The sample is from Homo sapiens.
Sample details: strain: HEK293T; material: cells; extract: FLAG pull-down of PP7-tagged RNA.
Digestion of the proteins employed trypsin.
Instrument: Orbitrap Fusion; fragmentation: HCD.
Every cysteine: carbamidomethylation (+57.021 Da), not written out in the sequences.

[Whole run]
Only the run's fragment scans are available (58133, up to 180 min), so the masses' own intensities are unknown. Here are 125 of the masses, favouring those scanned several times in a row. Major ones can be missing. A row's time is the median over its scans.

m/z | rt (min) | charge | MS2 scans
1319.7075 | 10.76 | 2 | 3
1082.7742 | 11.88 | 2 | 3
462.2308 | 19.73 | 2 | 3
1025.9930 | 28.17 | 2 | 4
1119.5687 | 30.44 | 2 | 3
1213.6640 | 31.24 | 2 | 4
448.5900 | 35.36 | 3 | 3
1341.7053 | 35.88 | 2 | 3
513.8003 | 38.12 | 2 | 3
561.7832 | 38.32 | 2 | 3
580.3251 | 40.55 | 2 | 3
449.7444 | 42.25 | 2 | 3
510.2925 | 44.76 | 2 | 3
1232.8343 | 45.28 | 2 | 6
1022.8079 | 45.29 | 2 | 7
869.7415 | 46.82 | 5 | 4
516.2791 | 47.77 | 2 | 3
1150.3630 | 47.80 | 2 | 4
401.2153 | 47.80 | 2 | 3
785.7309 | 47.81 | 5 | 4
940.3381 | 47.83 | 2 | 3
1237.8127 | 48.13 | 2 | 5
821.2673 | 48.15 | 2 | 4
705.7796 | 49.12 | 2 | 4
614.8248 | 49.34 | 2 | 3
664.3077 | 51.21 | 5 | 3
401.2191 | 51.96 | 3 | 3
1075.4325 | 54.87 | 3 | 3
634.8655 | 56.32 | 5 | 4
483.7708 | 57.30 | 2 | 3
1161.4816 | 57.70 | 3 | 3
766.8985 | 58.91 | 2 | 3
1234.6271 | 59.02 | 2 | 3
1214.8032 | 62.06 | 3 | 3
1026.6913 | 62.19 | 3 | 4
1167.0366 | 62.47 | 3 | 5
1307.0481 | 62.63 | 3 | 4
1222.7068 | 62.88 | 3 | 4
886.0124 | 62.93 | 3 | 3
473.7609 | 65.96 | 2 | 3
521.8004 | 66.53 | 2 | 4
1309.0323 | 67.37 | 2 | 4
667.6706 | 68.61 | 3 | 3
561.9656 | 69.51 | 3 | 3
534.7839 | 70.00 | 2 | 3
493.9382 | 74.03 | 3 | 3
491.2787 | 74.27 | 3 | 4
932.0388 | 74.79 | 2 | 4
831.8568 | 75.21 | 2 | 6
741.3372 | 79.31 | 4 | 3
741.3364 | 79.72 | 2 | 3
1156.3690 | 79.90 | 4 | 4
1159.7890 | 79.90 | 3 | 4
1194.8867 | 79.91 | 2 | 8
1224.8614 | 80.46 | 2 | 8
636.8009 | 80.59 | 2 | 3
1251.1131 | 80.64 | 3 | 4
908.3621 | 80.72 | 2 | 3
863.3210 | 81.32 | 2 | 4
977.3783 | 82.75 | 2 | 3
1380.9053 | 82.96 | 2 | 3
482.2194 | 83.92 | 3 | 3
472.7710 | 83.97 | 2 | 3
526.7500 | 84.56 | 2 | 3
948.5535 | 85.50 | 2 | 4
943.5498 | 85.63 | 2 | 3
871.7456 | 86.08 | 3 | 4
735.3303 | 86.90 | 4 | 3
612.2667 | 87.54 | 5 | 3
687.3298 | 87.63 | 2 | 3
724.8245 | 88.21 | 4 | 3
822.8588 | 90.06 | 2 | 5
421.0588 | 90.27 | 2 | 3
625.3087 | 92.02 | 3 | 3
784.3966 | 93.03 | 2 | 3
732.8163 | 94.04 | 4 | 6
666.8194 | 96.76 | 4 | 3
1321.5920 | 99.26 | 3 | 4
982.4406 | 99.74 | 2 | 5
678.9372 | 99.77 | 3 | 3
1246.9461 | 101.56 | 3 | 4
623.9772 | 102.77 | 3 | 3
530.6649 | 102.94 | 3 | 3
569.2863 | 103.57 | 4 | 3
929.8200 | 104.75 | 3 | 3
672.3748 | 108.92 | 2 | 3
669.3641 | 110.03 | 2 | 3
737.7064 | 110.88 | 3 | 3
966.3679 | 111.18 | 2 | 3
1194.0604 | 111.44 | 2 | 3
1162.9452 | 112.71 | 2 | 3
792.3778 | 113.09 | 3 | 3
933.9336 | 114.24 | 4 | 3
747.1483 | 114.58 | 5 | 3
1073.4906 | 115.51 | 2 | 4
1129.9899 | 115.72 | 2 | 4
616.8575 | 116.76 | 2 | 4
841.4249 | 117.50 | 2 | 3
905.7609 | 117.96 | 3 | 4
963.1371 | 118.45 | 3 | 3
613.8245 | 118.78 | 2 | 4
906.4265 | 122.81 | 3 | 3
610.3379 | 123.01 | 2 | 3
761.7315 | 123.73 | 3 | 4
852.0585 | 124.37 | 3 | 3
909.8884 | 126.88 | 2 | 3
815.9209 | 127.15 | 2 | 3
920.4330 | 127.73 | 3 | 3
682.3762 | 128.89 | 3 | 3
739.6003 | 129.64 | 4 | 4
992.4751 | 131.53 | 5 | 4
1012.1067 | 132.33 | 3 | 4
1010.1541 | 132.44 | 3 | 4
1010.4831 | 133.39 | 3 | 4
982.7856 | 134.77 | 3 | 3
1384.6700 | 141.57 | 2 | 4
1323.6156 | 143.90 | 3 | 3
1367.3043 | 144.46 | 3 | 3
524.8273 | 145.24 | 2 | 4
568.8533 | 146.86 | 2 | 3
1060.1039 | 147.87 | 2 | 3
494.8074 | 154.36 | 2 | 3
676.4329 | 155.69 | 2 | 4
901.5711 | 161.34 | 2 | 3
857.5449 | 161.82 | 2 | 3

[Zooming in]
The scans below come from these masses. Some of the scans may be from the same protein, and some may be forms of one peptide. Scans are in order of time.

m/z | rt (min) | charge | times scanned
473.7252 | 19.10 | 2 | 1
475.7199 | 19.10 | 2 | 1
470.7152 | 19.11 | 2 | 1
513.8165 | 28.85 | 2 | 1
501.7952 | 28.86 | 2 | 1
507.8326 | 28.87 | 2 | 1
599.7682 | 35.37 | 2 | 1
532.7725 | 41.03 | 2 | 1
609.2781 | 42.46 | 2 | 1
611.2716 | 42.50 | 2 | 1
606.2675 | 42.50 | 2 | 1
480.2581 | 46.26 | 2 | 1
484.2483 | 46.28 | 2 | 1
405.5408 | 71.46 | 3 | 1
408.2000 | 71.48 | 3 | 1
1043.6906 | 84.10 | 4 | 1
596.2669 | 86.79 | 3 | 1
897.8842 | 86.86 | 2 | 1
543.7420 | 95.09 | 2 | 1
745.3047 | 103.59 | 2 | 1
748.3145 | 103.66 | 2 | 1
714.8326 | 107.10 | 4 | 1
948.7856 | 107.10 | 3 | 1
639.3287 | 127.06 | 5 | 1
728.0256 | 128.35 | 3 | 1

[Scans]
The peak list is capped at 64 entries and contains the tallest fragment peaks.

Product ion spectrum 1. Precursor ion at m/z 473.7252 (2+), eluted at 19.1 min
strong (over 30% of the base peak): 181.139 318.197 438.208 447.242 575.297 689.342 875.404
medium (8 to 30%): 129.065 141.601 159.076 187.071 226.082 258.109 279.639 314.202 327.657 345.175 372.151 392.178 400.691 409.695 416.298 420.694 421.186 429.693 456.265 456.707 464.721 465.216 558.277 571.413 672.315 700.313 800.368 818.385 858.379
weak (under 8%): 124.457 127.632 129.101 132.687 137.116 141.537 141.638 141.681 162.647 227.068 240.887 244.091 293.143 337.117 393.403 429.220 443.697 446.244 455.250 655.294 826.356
Top candidate: AGENQEHR(+6)
P(correct): 99%
Source protein: Protein LSM14 homolog A (LSM14A, Q8ND56)
Assignments: y1 (181.14), y2 (318.20), y3 (447.24), y4 (575.30), y5 (689.34), y5++ (345.18), y6 (818.39), y6++ (409.70), y7 (875.40), y7++ (438.21), b2 (129.07), b3 (258.11), b4 (372.15), y4-NH3 (558.28), y4-NH3++ (279.64), y5-NH3 (672.32), y6-H2O (800.37), y6-H2O++ (400.69), y7-NH3 (858.38), y7-NH3++ (429.69), precursor-H2O++ (464.72), precursor-NH3++ (465.22), int. GE-CO (159.08), int. GE (187.07), int. EN-H2O (226.08), int. EN (244.09)

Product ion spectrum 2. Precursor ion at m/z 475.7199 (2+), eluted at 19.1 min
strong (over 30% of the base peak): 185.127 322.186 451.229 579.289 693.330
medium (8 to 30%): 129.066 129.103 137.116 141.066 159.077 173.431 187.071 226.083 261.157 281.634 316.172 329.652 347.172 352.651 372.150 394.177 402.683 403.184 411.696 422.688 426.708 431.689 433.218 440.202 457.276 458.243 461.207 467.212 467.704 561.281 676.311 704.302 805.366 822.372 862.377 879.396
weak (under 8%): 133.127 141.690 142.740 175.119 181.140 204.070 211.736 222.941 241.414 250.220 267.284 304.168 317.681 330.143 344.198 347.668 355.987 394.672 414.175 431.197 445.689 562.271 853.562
Compared with scan 1, this peptide measures about 3.99 Da heavier. The peaks in common include scan 1's b2 and b4. Moved by the same mass: that scan's y1 to 185.13, y2 to 322.19, y3 to 451.23, y4 to 579.29, y5 to 693.33.
Top candidate: AGENQEHR(+10)
P(correct): 99%
Source protein: Protein LSM14 homolog A (LSM14A, Q8ND56)
Assignments: y1 (185.13), y2 (322.19), y3 (451.23), y4 (579.29), y5 (693.33), y5++ (347.17), y6 (822.37), y6++ (411.70), y7 (879.40), y7++ (440.20), b2 (129.07), b4 (372.15), y3-H2O (433.22), y4-H2O (561.28), y4-NH3++ (281.63), y5-NH3 (676.31), y6-H2O++ (402.68), y7-NH3 (862.38), y7-H2O++ (431.20), y7-NH3++ (431.69), precursor-NH3++ (467.21), int. GE-CO (159.08), int. GE (187.07)

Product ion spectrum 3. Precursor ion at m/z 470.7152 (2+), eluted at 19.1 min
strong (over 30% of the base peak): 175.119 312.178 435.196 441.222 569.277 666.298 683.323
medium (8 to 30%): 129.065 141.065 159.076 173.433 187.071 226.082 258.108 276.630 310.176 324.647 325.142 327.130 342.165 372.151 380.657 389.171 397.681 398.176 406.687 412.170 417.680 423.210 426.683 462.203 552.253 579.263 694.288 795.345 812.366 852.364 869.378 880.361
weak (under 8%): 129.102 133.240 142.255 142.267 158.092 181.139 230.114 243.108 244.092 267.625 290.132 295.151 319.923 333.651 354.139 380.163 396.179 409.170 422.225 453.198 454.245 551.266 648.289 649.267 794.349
Against scan 1, the neutral mass is about 6.02 Da lighter. The peaks in common include that scan's b2, b3 and b4. Shifted by that mass: scan 1's y1 to 175.12, y2 to 312.18, y3 to 441.22, y4 to 569.28, y5 to 683.32.
Top candidate: AGENQEHR
P(correct): 99%
Source protein: Protein LSM14 homolog A (LSM14A, Q8ND56)
Assignments: y1 (175.12), y2 (312.18), y3 (441.22), y4 (569.28), y5 (683.32), y5++ (342.17), y6 (812.37), y6++ (406.69), y7++ (435.20), b2 (129.07), b3 (258.11), b4 (372.15), y1-NH3 (158.09), y2-NH3 (295.15), y3-H2O (423.21), y4-H2O (551.27), y4-NH3 (552.25), y4-NH3++ (276.63), y5-NH3 (666.30), y5-NH3++ (333.65), y6-H2O (794.35), y6-NH3 (795.35), y6-H2O++ (397.68), y6-NH3++ (398.18), y7-NH3 (852.36), y7-NH3++ (426.68), b4-H2O (354.14), a3 (230.11), precursor-NH3++ (462.20), int. GE-CO (159.08), int. GE (187.07), int. EN-H2O (226.08), int. NQ (243.11), int. EN (244.09)

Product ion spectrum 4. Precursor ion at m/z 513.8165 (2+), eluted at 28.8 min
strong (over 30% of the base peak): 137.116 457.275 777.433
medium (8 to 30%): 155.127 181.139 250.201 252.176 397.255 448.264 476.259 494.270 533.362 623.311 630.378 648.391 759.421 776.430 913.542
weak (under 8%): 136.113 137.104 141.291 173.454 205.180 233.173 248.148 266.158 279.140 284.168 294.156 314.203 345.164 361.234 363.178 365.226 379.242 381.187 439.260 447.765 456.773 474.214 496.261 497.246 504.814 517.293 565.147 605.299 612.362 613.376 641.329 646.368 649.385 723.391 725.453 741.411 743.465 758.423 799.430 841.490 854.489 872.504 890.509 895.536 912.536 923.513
Top candidate: LK(+8)EDK(+8)LEK(+8)
P(correct): 99%
Source protein: Protein LSM14 homolog A (LSM14A, Q8ND56) (or a close relative)
Assignments: y1 (155.13), y2 (284.17), y3 (397.26), y4 (533.36), y5 (648.39), y6 (777.43), y7 (913.54), y7++ (457.28), b2 (250.20), b3 (379.24), b4 (494.27), b5 (630.38), b6 (743.47), b7 (872.50), y1-H2O (137.12), y2-H2O (266.16), y6-H2O (759.42), y7-H2O (895.54), b2-NH3 (233.17), b3-H2O (361.23), b4-H2O (476.26), b5-H2O (612.36), b6-H2O (725.45), b7-H2O (854.49), precursor-H2O++ (504.81), int. K(+8)ED-H2O (363.18), int. DK(+8)L (365.23), int. K(+8)ED (381.19), int. K(+8)EDK(+8) (517.29)

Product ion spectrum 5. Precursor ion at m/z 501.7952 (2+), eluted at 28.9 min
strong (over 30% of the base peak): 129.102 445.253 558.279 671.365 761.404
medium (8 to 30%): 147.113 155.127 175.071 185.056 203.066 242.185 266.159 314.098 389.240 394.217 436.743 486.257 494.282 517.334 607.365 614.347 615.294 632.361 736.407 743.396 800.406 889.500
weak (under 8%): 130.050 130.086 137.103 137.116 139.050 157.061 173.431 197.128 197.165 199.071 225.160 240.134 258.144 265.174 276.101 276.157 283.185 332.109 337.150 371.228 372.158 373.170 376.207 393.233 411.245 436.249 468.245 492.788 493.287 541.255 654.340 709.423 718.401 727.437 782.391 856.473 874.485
Top candidate: LKEDKLEK
P(correct): 99%
Source protein: Protein LSM14 homolog A (LSM14A, Q8ND56) (or a close relative)
Assignments: y1 (147.11), y2 (276.16), y3 (389.24), y4 (517.33), y5 (632.36), y6 (761.40), y7 (889.50), y7++ (445.25), b2 (242.19), b3 (371.23), b4 (486.26), b5 (614.35), b6 (727.44), b7 (856.47), y1-H2O (129.10), y1-NH3 (130.09), y2-H2O (258.14), y6-H2O (743.40), y7-H2O++ (436.25), y7-NH3++ (436.74), b2-NH3 (225.16), b4-H2O (468.25), b6-H2O (709.42), precursor-H2O++ (492.79), precursor-NH3++ (493.29), int. KED (373.17)

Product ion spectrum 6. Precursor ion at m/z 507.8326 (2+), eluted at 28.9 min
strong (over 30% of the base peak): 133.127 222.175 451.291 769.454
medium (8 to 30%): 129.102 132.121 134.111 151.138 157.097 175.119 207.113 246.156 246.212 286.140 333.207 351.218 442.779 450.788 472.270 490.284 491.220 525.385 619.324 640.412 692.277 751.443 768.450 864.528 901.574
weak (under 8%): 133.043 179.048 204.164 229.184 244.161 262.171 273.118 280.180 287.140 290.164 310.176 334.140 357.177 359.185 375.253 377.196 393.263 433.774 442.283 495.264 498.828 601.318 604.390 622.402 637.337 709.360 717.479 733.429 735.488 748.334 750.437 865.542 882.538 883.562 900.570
Top candidate: LK(+4)EDK(+4)LEK(+4)
P(correct): 99%
Source protein: Protein LSM14 homolog A (LSM14A, Q8ND56) (or a close relative)
Assignments: y1 (151.14), y2 (280.18), y3 (393.26), y4 (525.39), y5 (640.41), y6 (769.45), y7 (901.57), y7++ (451.29), b2 (246.21), b3 (375.25), b4 (490.28), b5 (622.40), b6 (735.49), b7 (864.53), y1-H2O (133.13), y1-NH3 (134.11), y2-H2O (262.17), y6-H2O (751.44), y7-H2O (883.56), y7-H2O++ (442.28), y7-NH3++ (442.78), b2-NH3 (229.18), b4-H2O (472.27), b5-H2O (604.39), b6-H2O (717.48), precursor-H2O++ (498.83), int. K(+4)ED-H2O (359.19), int. K(+4)ED (377.20)

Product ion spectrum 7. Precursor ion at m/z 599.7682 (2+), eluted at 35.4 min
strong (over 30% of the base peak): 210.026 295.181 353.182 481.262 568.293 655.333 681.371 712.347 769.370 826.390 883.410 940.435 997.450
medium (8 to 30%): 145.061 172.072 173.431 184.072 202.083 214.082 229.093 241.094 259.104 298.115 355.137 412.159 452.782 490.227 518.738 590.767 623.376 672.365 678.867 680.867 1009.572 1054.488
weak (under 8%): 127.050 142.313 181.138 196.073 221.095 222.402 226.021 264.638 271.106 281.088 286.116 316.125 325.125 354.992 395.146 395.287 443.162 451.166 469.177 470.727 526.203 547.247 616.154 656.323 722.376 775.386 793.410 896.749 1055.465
Top candidate: SGGGGGGGGSSWGGR(+6)
P(correct): 99%
Source protein: Heterogeneous nuclear ribonucleoprotein A0 (HNRNPA0, Q13151)
Assignments: y1 (181.14), y3 (295.18), y4 (481.26), y5 (568.29), y6 (655.33), y7 (712.35), y8 (769.37), y9 (826.39), y10 (883.41), y11 (940.44), y11++ (470.73), y12 (997.45), y13 (1054.49), b2 (145.06), b3 (202.08), b4 (259.10), b5 (316.13), y12-H2O++ (490.23), y13-H2O++ (518.74), y14-H2O++ (547.25), b2-H2O (127.05), b3-H2O (184.07), b4-H2O (241.09), b5-H2O (298.12), b6-H2O (355.14), b7-H2O (412.16), b8-H2O (469.18), b9-H2O (526.20), precursor-H2O++ (590.77), int. GGG (172.07), int. GGGG (229.09)

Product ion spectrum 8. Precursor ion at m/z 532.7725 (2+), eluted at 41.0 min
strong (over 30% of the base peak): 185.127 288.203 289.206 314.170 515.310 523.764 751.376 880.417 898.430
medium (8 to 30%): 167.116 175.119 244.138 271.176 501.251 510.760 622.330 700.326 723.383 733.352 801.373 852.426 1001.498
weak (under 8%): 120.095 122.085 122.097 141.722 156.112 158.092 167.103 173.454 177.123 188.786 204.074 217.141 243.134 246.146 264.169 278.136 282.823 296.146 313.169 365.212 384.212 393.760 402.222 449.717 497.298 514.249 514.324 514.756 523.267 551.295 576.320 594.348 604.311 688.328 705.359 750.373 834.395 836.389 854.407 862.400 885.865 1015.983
Top candidate: R(+10)PTWAEER(+10)
P(correct): 99%
Source protein: Protein LSM14 homolog A (LSM14A, Q8ND56)
Assignments: y1 (185.13), y2 (314.17), y4 (514.25), y5 (700.33), y6 (801.37), y7 (898.43), y7++ (449.72), b2 (264.17), b3 (365.21), b4 (551.30), b5 (622.33), b6 (751.38), b7 (880.42), y1-H2O (167.12), b7-H2O (862.40), a6 (723.38), a7 (852.43), precursor-H2O++ (523.76)

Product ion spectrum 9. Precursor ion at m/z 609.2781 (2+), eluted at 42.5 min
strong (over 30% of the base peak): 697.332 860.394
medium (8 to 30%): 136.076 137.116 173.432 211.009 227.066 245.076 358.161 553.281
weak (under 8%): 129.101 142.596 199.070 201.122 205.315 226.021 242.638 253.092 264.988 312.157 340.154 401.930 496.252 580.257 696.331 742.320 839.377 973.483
Top candidate: EDIYSGGGGGGSR(+6)
P(correct): 90%
Source protein: Heterogeneous nuclear ribonucleoprotein A0 (HNRNPA0, Q13151)
Assignments: y6 (496.25), y7 (553.28), y9 (697.33), y10 (860.39), y11 (973.48), b2 (245.08), b3 (358.16), b2-H2O (227.07), b3-H2O (340.15), Y immonium (136.08)

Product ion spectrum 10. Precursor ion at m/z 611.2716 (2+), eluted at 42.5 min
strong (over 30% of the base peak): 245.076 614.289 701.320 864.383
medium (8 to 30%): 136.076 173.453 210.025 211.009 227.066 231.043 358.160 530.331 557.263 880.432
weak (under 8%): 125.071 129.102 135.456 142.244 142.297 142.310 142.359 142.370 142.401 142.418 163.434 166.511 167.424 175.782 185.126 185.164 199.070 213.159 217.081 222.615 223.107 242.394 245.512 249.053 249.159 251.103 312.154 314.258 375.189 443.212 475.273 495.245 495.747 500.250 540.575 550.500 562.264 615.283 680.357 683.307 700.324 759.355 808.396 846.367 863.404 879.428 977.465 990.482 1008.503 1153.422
Relative to scan 9, the neutral mass is about 3.99 Da heavier. The peaks in common include that scan's b2 and b3. Shifted by that mass: scan 9's y6 to 500.25, y7 to 557.26, y9 to 701.32, y10 to 864.38, y11 to 977.47.
Top candidate: EDIYSGGGGGGSR(+10)
P(correct): 99%
Source protein: Heterogeneous nuclear ribonucleoprotein A0 (HNRNPA0, Q13151)
Assignments: y1 (185.13), y6 (500.25), y7 (557.26), y8 (614.29), y9 (701.32), y10 (864.38), y11 (977.47), b2 (245.08), b3 (358.16), y3-NH3 (312.15), y9-H2O (683.31), y10-H2O (846.37), b2-H2O (227.07), a2 (217.08), int. YS-CO (223.11), int. YS (251.10), Y immonium (136.08)

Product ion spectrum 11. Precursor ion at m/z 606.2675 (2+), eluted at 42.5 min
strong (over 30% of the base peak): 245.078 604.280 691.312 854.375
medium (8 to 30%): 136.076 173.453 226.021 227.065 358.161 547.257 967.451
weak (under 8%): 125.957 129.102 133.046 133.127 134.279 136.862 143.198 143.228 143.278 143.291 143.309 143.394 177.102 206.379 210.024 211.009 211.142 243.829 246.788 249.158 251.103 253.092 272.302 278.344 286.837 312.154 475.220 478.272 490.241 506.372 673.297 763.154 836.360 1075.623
Relative to scan 9, the neutral mass is about 6.02 Da lighter. Recurring here: that scan's b2 and b3. Moved by the same mass: scan 9's y6 to 490.24, y7 to 547.26, y9 to 691.31, y10 to 854.38, y11 to 967.45.
Top candidate: EDIYSGGGGGGSR
P(correct): 99%
Source protein: Heterogeneous nuclear ribonucleoprotein A0 (HNRNPA0, Q13151)
Assignments: y6 (490.24), y7 (547.26), y8 (604.28), y9 (691.31), y10 (854.38), y11 (967.45), b2 (245.08), b3 (358.16), y9-H2O (673.30), y10-H2O (836.36), b2-H2O (227.07), int. YS (251.10), Y immonium (136.08)

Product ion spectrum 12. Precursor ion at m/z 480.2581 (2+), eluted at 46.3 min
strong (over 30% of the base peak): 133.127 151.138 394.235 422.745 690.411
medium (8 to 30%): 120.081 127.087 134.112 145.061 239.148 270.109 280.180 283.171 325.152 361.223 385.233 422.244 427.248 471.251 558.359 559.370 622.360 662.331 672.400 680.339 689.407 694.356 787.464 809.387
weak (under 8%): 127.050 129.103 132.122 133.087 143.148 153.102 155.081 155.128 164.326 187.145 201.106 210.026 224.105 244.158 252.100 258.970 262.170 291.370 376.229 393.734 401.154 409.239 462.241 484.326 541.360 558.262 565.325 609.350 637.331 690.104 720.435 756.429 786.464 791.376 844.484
Top candidate: DGPMK(+4)FEK(+4)
P(correct): 99%
Source protein: Protein LSM14 homolog A (LSM14A, Q8ND56)
Assignments: y1 (151.14), y2 (280.18), y3 (427.25), y4 (559.37), y5 (690.41), y6 (787.46), y6++ (394.24), y7 (844.48), y7++ (422.75), b3 (270.11), b4 (401.15), b6 (680.34), b7 (809.39), y1-H2O (133.13), y1-NH3 (134.11), y2-H2O (262.17), y3-H2O (409.24), y4-H2O (541.36), y5-H2O (672.40), y6-H2O++ (385.23), b3-H2O (252.10), b6-H2O (662.33), b7-H2O (791.38), a2 (145.06), precursor-H2O++ (471.25), int. GP-CO (127.09), int. GP (155.08), int. PMK(+4) (361.22), int. PMK(+4)FE (637.33), F immonium (120.08)

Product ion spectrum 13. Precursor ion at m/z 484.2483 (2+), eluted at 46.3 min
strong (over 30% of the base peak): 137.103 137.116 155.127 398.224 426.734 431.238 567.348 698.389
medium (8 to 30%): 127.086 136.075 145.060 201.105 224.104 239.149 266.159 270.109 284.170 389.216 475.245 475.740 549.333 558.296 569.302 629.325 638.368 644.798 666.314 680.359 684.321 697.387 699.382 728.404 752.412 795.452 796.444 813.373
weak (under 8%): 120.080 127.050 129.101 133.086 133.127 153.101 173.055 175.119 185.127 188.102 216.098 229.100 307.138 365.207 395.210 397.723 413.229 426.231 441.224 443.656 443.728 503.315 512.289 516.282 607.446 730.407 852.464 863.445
Relative to scan 12, this peptide measures about 7.98 Da heavier. The peaks in common include that scan's b3. Moved by the same mass, divided by the ion's charge: scan 12's y4 to 567.35, y5 to 698.39, y6++ to 398.22, y7 to 852.46, y7++ to 426.73.
Top candidate: DGPMK(+8)FEK(+8)
P(correct): 99%
Source protein: Protein LSM14 homolog A (LSM14A, Q8ND56)
Assignments: y1 (155.13), y2 (284.17), y3 (431.24), y4 (567.35), y5 (698.39), y6++ (398.22), y7 (852.46), y7++ (426.73), b2 (173.06), b3 (270.11), b6 (684.32), b7 (813.37), y1-H2O (137.12), y2-H2O (266.16), y3-H2O (413.23), y4-H2O (549.33), y6-H2O++ (389.22), b6-H2O (666.31), a2 (145.06), precursor-H2O++ (475.25), precursor-NH3++ (475.74), int. PM-CO (201.11), int. PM (229.10), int. PMK(+8) (365.21), F immonium (120.08)

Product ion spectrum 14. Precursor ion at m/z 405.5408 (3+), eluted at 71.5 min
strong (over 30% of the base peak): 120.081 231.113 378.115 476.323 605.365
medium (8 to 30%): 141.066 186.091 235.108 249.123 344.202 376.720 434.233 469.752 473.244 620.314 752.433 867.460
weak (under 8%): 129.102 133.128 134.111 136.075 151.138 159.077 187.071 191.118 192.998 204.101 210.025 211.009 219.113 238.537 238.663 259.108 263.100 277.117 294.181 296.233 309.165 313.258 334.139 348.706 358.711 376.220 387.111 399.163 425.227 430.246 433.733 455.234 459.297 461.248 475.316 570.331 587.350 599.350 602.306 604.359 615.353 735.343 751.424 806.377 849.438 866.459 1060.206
Top candidate: EFADFEYR(+6)K(+4)
P(correct): 99%
Source protein: Protein LSM14 homolog A (LSM14A, Q8ND56)
Assignments: y1 (151.14), y2 (313.26), y3 (476.32), y3++ (238.66), y4 (605.37), y5 (752.43), y5++ (376.72), y6 (867.46), y6++ (434.23), y7++ (469.75), b2 (277.12), y1-H2O (133.13), y1-NH3 (134.11), y2-NH3 (296.23), y3-NH3 (459.30), y4-H2O (587.35), y4-H2O++ (294.18), y6-H2O++ (425.23), b2-H2O (259.11), a2 (249.12), int. AD-CO (159.08), int. AD (187.07), int. FA-CO (191.12), int. FA (219.11), int. DF-CO (235.11), int. DF (263.10), int. FAD (334.14), int. EYR(+6) (455.23), int. FEYR(+6) (602.31), F immonium (120.08), Y immonium (136.08)

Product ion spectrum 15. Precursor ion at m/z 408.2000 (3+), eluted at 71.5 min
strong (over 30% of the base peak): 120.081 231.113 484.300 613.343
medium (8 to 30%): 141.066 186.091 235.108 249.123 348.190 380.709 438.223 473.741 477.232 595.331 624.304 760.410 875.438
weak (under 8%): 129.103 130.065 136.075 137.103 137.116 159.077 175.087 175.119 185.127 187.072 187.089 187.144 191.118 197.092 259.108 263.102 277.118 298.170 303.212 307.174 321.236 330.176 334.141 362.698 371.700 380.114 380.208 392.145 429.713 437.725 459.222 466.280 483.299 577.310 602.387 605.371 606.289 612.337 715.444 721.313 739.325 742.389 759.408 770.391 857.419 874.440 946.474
Against scan 14, this peptide measures about 7.98 Da heavier. Recurring here: that scan's b2. Shifted by that mass, divided by the ion's charge: scan 14's y2 to 321.24, y3 to 484.30, y4 to 613.34, y5 to 760.41, y5++ to 380.71.
Top candidate: EFADFEYR(+10)K(+8)
P(correct): 99%
Source protein: Protein LSM14 homolog A (LSM14A, Q8ND56)
Assignments: y2 (321.24), y3 (484.30), y4 (613.34), y4++ (307.17), y5 (760.41), y5++ (380.71), y6 (875.44), y6++ (438.22), y7 (946.47), y7++ (473.74), b2 (277.12), y1-H2O (137.12), y4-H2O (595.33), y4-H2O++ (298.17), y5-H2O++ (371.70), y6-H2O (857.42), y6-NH3++ (429.71), b2-H2O (259.11), a2 (249.12), int. AD-CO (159.08), int. AD (187.07), int. DF-CO (235.11), int. DF (263.10), int. FAD (334.14), int. DFE (392.15), int. EYR(+10) (459.22), int. FEYR(+10) (606.29), F immonium (120.08), Y immonium (136.08)

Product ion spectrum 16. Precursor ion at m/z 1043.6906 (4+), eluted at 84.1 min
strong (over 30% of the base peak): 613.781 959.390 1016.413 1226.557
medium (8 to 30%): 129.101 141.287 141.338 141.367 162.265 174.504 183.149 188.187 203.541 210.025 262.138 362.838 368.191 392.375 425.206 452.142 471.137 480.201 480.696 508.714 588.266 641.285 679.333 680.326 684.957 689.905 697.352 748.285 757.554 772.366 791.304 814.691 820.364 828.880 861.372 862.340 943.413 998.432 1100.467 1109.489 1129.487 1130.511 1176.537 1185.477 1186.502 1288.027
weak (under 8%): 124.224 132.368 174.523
Top candidate: QEKPVN(deam)GEDKGDSGVDTQNSEGNADEEDPLGPNCYYDK
P(correct): 85%
Could also be: anything else (15%)
Source protein: Protein LSM14 homolog A (LSM14A, Q8ND56)
Assignments: y2 (262.14), y3 (425.21), y4 (588.27), y5 (748.29), y6 (862.34), y7 (959.39), y7++ (480.20), y8 (1016.41), y8++ (508.71), y9 (1129.49), y10 (1226.56), y10++ (613.78), b6 (697.35), b9 (998.43), b16++ (828.88), b18++ (943.41), y1-H2O (129.10), b3-H2O (368.19), b6-H2O (679.33), b6-NH3 (680.33), b10-NH3 (1109.49), b12-NH3++ (641.29), b16-NH3++ (820.36)

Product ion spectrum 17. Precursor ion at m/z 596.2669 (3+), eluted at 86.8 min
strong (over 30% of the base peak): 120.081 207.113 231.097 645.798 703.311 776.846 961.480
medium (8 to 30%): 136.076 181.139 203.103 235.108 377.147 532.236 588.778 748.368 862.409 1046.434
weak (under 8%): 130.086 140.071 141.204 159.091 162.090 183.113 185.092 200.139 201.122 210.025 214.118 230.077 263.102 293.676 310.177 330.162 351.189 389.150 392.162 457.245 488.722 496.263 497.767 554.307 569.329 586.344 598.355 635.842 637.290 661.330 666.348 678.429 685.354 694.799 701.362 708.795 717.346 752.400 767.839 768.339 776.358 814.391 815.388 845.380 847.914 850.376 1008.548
Top candidate: SFFDNISCDDNR(+6)ER(+6)
P(correct): 99%
Source protein: Protein LSM14 homolog A (LSM14A, Q8ND56)
Assignments: y1 (181.14), y2 (310.18), y4 (586.34), y4++ (293.68), y5++ (351.19), y7++ (488.72), y8++ (532.24), y9++ (588.78), y10++ (645.80), y11++ (703.31), y12++ (776.85), y13++ (850.38), b2 (235.11), y8-NH3 (1046.43), y10-NH3++ (637.29), y11-NH3++ (694.80), y12-H2O++ (767.84), y12-NH3++ (768.34), a2 (207.11), int. IS-H2O (183.11), int. IS (201.12), int. DN (230.08), int. FD (263.10), int. FDN (377.15), F immonium (120.08)

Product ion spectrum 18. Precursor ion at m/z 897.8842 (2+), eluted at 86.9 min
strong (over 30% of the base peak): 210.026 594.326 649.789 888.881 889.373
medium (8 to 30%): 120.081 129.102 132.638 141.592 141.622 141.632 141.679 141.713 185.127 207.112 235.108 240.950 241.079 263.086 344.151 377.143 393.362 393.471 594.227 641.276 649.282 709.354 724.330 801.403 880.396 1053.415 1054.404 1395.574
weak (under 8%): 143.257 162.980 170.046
Relative to scan 17, the neutral mass is about 7.97 Da heavier. The peaks in common include scan 17's b2. Moved by the same mass, divided by the ion's charge: scan 17's y4 to 594.33, y10++ to 649.79.
Top candidate: SFFDNISCDDNR(+10)ER(+10)
P(correct): 85%
Could also be: anything else (15%)
Source protein: Protein LSM14 homolog A (LSM14A, Q8ND56)
Assignments: y1 (185.13), y4 (594.33), y5 (709.35), y10++ (649.79), b2 (235.11), b6 (724.33), y8-H2O (1053.42), y8-NH3 (1054.40), y10-NH3++ (641.28), y11-H2O (1395.57), b5-NH3 (594.23), a2 (207.11), precursor-H2O++ (888.88), precursor-NH3++ (889.37), F immonium (120.08)

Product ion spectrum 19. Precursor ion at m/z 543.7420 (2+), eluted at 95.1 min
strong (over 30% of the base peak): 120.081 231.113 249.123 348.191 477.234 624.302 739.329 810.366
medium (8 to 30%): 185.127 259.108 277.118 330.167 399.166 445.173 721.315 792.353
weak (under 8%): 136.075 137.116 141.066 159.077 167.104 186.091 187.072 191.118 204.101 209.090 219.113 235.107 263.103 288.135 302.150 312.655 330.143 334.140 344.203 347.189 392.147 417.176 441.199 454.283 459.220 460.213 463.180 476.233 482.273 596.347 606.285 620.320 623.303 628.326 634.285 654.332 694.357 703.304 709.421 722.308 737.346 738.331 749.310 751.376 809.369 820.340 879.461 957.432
Against scan 15, this peptide measures about 136.11 Da lighter. Recurring here: scan 15's b2. Shifted by that mass, divided by the ion's charge: scan 15's y2 to 185.13 (y1 here), y3 to 348.19 (y2 here), y4 to 477.23 (y3 here), y5 to 624.30 (y4 here), y5++ to 312.66 (y4++ here).
Top candidate: EFADFEYR(+10)
P(correct): 99%
Source protein: Protein LSM14 homolog A (LSM14A, Q8ND56)
Assignments: y1 (185.13), y2 (348.19), y3 (477.23), y4 (624.30), y4++ (312.66), y5 (739.33), y6 (810.37), y7 (957.43), b2 (277.12), b4 (463.18), y3-H2O (459.22), y4-H2O (606.29), y5-H2O (721.32), y5-NH3 (722.31), y6-H2O (792.35), b2-H2O (259.11), b3-H2O (330.14), b4-H2O (445.17), a2 (249.12), int. AD-CO (159.08), int. AD (187.07), int. FA-CO (191.12), int. FA (219.11), int. DF-CO (235.11), int. DF (263.10), int. FAD (334.14), int. DFE (392.15), F immonium (120.08), Y immonium (136.08)

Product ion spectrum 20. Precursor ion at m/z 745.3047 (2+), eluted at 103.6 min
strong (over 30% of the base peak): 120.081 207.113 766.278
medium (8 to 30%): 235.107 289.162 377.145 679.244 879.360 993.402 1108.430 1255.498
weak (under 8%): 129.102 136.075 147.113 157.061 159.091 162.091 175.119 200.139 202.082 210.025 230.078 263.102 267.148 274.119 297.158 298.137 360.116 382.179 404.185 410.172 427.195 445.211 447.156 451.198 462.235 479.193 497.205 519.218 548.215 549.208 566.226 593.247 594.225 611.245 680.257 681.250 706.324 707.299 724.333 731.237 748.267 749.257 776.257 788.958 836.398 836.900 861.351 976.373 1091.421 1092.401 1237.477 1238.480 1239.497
Compared with scan 18, this peptide measures about 305.16 Da lighter. The peaks in common include scan 18's b2 and b6. Moved by the same mass: that scan's y4 to 289.16 (y2 here), y5 to 404.19 (y3 here).
Top candidate: SFFDNISCDDNR
P(correct): 99%
Source protein: Protein LSM14 homolog A (LSM14A, Q8ND56)
Assignments: y1 (175.12), y2 (289.16), y3 (404.19), y4 (519.22), y5 (679.24), y6 (766.28), y7 (879.36), y8 (993.40), y9 (1108.43), y10 (1255.50), b2 (235.11), b3 (382.18), b4 (497.21), b5 (611.25), b6 (724.33), y6-H2O (748.27), y6-NH3 (749.26), y7-H2O (861.35), y8-NH3 (976.37), y10-H2O (1237.48), y10-NH3 (1238.48), b4-H2O (479.19), b6-H2O (706.32), b6-NH3 (707.30), a2 (207.11), int. DN-CO (202.08), int. DN (230.08), int. FD (263.10), int. FDN (377.15), int. FFD (410.17), F immonium (120.08)

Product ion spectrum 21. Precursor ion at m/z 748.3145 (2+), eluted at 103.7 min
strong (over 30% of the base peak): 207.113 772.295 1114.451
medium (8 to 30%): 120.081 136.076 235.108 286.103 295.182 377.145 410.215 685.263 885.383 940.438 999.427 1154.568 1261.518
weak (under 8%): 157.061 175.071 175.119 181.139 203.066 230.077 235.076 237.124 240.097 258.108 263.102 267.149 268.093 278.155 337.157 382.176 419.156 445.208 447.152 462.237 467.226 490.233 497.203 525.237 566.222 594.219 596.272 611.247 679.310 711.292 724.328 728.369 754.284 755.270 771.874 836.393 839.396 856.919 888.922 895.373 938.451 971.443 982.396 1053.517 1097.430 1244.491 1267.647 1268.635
Relative to scan 20, the neutral mass is about 6.02 Da heavier. Recurring here: scan 20's b2, b3, b4, b5 and b6. Moved by the same mass: that scan's y1 to 181.14, y2 to 295.18, y4 to 525.24, y5 to 685.26, y6 to 772.30.
Top candidate: SFFDNISCDDNR(+6)
P(correct): 99%
Source protein: Protein LSM14 homolog A (LSM14A, Q8ND56)
Assignments: y1 (181.14), y2 (295.18), y4 (525.24), y5 (685.26), y6 (772.30), y7 (885.38), y8 (999.43), y9 (1114.45), y10 (1261.52), b2 (235.11), b3 (382.18), b4 (497.20), b5 (611.25), b6 (724.33), y2-NH3 (278.16), y6-H2O (754.28), y6-NH3 (755.27), y8-NH3 (982.40), y9-NH3 (1097.43), y10-NH3 (1244.49), b5-NH3 (594.22), a2 (207.11), int. DN (230.08), int. FD (263.10), int. FDN (377.15), int. FDNI (490.23), F immonium (120.08)

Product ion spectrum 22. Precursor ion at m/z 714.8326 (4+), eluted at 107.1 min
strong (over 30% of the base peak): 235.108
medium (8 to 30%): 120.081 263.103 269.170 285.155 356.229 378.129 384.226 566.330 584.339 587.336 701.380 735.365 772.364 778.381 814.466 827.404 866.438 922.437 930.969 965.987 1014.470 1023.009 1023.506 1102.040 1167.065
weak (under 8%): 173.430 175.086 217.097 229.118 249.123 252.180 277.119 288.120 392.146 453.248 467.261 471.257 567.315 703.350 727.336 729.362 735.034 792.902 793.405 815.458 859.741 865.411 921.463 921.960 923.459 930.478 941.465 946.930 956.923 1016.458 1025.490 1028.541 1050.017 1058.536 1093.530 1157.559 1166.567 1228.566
Top candidate: DFDFESANAQFNK(+8)EEIDR(+10)EFHNK(+8)
P(correct): 99%
Source protein: Protein LSM14 homolog A (LSM14A, Q8ND56)
Assignments: y2 (269.17), y12++ (792.90), y13++ (866.44), y14++ (930.48), y15++ (965.99), y16++ (1023.01), y17++ (1058.54), y18++ (1102.04), y18+++ (735.03), y19++ (1166.57), y21+++ (865.41), b2 (263.10), b3 (378.13), y14-H2O++ (921.46), y14-NH3++ (921.96), y17-NH3++ (1050.02), y18-NH3++ (1093.53), y19-H2O++ (1157.56), a2 (235.11), int. ID (229.12), int. FE-CO (249.12), int. FE (277.12), int. ESA (288.12), int. DFE (392.15), F immonium (120.08), y18+++ iso1 (735.37), y12++ iso1 (793.41), y16++ iso1 (1023.51), y19++ iso1 (1167.07)

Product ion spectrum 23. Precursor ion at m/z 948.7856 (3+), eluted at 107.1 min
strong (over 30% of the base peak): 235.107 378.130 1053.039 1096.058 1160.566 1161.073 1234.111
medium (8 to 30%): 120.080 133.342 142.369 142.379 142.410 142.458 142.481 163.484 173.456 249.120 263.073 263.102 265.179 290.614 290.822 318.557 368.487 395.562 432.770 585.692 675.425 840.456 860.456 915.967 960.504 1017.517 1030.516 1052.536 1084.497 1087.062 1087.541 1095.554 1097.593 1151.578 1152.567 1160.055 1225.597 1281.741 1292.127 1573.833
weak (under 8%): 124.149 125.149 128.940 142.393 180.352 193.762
Against scan 22, the neutral mass is about 11.97 Da lighter. The peaks in common include that scan's b2 and b3. Moved by the same mass, divided by the ion's charge: that scan's y13++ to 860.46, y17++ to 1052.54, y18++ to 1096.06, y19++ to 1160.57.
Top candidate: DFDFESANAQFNK(+4)EEIDR(+6)EFHNK(+4)
P(correct): 90%
Source protein: Protein LSM14 homolog A (LSM14A, Q8ND56)
Assignments: y2 (265.18), y6 (840.46), y13++ (860.46), y17++ (1052.54), y18++ (1096.06), y19++ (1160.57), y20++ (1234.11), b2 (263.10), b3 (378.13), y14-NH3++ (915.97), y18-H2O++ (1087.06), y18-NH3++ (1087.54), y19-H2O++ (1151.58), y20-NH3++ (1225.60), a2 (235.11), F immonium (120.08), y17++ iso1 (1053.04), y19++ iso1 (1161.07)

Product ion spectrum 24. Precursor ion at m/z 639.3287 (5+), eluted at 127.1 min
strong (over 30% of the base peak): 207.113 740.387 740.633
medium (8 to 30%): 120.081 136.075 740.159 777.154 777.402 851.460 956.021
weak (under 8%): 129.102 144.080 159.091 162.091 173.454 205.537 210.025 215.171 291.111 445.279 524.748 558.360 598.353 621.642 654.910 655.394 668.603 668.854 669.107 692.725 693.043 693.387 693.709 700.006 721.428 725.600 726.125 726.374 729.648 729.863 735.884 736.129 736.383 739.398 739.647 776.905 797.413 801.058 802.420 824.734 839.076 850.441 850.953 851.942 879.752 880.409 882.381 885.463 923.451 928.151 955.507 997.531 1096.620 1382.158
Top candidate: SFGTEDR(+10)PTDR(+10)PIPPR(+10)DEVFEYIIFR(+10)
P(correct): 85%
Could also be: anything else (15%)
Source protein: Protein LSM14 homolog A (LSM14A, Q8ND56)
Assignments: y3 (445.28), y4 (558.36), y5 (721.43), y7 (997.53), y8 (1096.62), y12++ (802.42), y13++ (850.95), y15++ (956.02), y16+++ (693.04), y19+++ (797.41), b21+++ (824.73), b8-H2O (882.38), a2 (207.11), F immonium (120.08), Y immonium (136.08)

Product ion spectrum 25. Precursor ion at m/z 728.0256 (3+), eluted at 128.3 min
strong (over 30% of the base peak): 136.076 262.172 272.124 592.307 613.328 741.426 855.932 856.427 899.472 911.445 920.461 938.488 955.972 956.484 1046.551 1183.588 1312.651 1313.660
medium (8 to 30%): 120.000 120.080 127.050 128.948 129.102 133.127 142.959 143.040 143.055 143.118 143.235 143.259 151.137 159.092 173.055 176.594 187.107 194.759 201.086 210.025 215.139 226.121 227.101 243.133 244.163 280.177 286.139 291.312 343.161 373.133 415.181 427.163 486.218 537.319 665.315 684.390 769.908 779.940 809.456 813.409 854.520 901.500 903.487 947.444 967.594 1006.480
Top candidate: GDVAEGDLIEHFSQFGTVEK(+4)
P(correct): 99%
Source protein: Heterogeneous nuclear ribonucleoprotein A0 (HNRNPA0, Q13151)
Assignments: y1 (151.14), y2 (280.18), y5 (537.32), y6 (684.39), y8 (899.47), y9 (1046.55), y10 (1183.59), y10++ (592.31), y11 (1312.65), y13++ (769.91), y15++ (855.93), y16++ (920.46), y17++ (955.97), b2 (173.06), b3 (272.12), b4 (343.16), y1-H2O (133.13), y2-H2O (262.17), y16-H2O++ (911.45), y17-NH3++ (947.44), int. DVA (286.14), int. AEGD (373.13), int. DVAE (415.18), F immonium (120.08), y15++ iso1 (856.43), y11 iso1 (1313.66)

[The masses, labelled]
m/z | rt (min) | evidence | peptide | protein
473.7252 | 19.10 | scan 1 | AGENQEHR(+6) | LSM14A
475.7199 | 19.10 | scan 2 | AGENQEHR(+10) | LSM14A
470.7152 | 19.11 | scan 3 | AGENQEHR | LSM14A
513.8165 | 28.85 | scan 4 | LK(+8)EDK(+8)LEK(+8) | LSM14A (or a close relative)
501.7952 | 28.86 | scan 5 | LKEDKLEK | LSM14A (or a close relative)
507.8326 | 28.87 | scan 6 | LK(+4)EDK(+4)LEK(+4) | LSM14A (or a close relative)
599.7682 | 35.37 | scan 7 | SGGGGGGGGSSWGGR(+6) | HNRNPA0
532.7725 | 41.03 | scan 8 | R(+10)PTWAEER(+10) | LSM14A
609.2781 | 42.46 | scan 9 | EDIYSGGGGGGSR(+6) | HNRNPA0
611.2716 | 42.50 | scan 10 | EDIYSGGGGGGSR(+10) | HNRNPA0
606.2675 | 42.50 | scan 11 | EDIYSGGGGGGSR | HNRNPA0
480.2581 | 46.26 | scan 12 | DGPMK(+4)FEK(+4) | LSM14A
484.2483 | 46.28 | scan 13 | DGPMK(+8)FEK(+8) | LSM14A
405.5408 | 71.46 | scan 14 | EFADFEYR(+6)K(+4) | LSM14A
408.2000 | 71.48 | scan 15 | EFADFEYR(+10)K(+8) | LSM14A
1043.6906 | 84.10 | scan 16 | QEKPVN(deam)GEDKGDSGVDTQNSEGNADEEDPLGPNCYYDK | LSM14A
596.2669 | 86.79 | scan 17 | SFFDNISCDDNR(+6)ER(+6) | LSM14A
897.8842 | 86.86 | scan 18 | SFFDNISCDDNR(+10)ER(+10) | LSM14A
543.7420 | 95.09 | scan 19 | EFADFEYR(+10) | LSM14A
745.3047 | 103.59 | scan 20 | SFFDNISCDDNR | LSM14A
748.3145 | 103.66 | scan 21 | SFFDNISCDDNR(+6) | LSM14A
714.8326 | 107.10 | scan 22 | DFDFESANAQFNK(+8)EEIDR(+10)EFHNK(+8) | LSM14A
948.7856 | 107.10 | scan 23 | DFDFESANAQFNK(+4)EEIDR(+6)EFHNK(+4) | LSM14A
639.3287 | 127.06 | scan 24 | SFGTEDR(+10)PTDR(+10)PIPPR(+10)DEVFEYIIFR(+10) | LSM14A
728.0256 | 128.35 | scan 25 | GDVAEGDLIEHFSQFGTVEK(+4) | HNRNPA0

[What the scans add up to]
- Scans 1, 2, 3, 4, 5, 6, 8, 12, 13, 14, 15, 16, 17, 18, 19, 20, 21, 22, 23 and 24: 11 peptides of Protein LSM14 homolog A (LSM14A, Q8ND56). These scans cover residues 43-68, 230-237, 287-317, 320-365, 368-389 and 449-457 of its 463 residues. 1 of the peptides could also come from a close relative.
- Scans 7, 9, 10, 11 and 25: 3 peptides of Heterogeneous nuclear ribonucleoprotein A0 (HNRNPA0, Q13151). These scans cover residues 107-126, 177-189 and 270-284 of its 305 residues.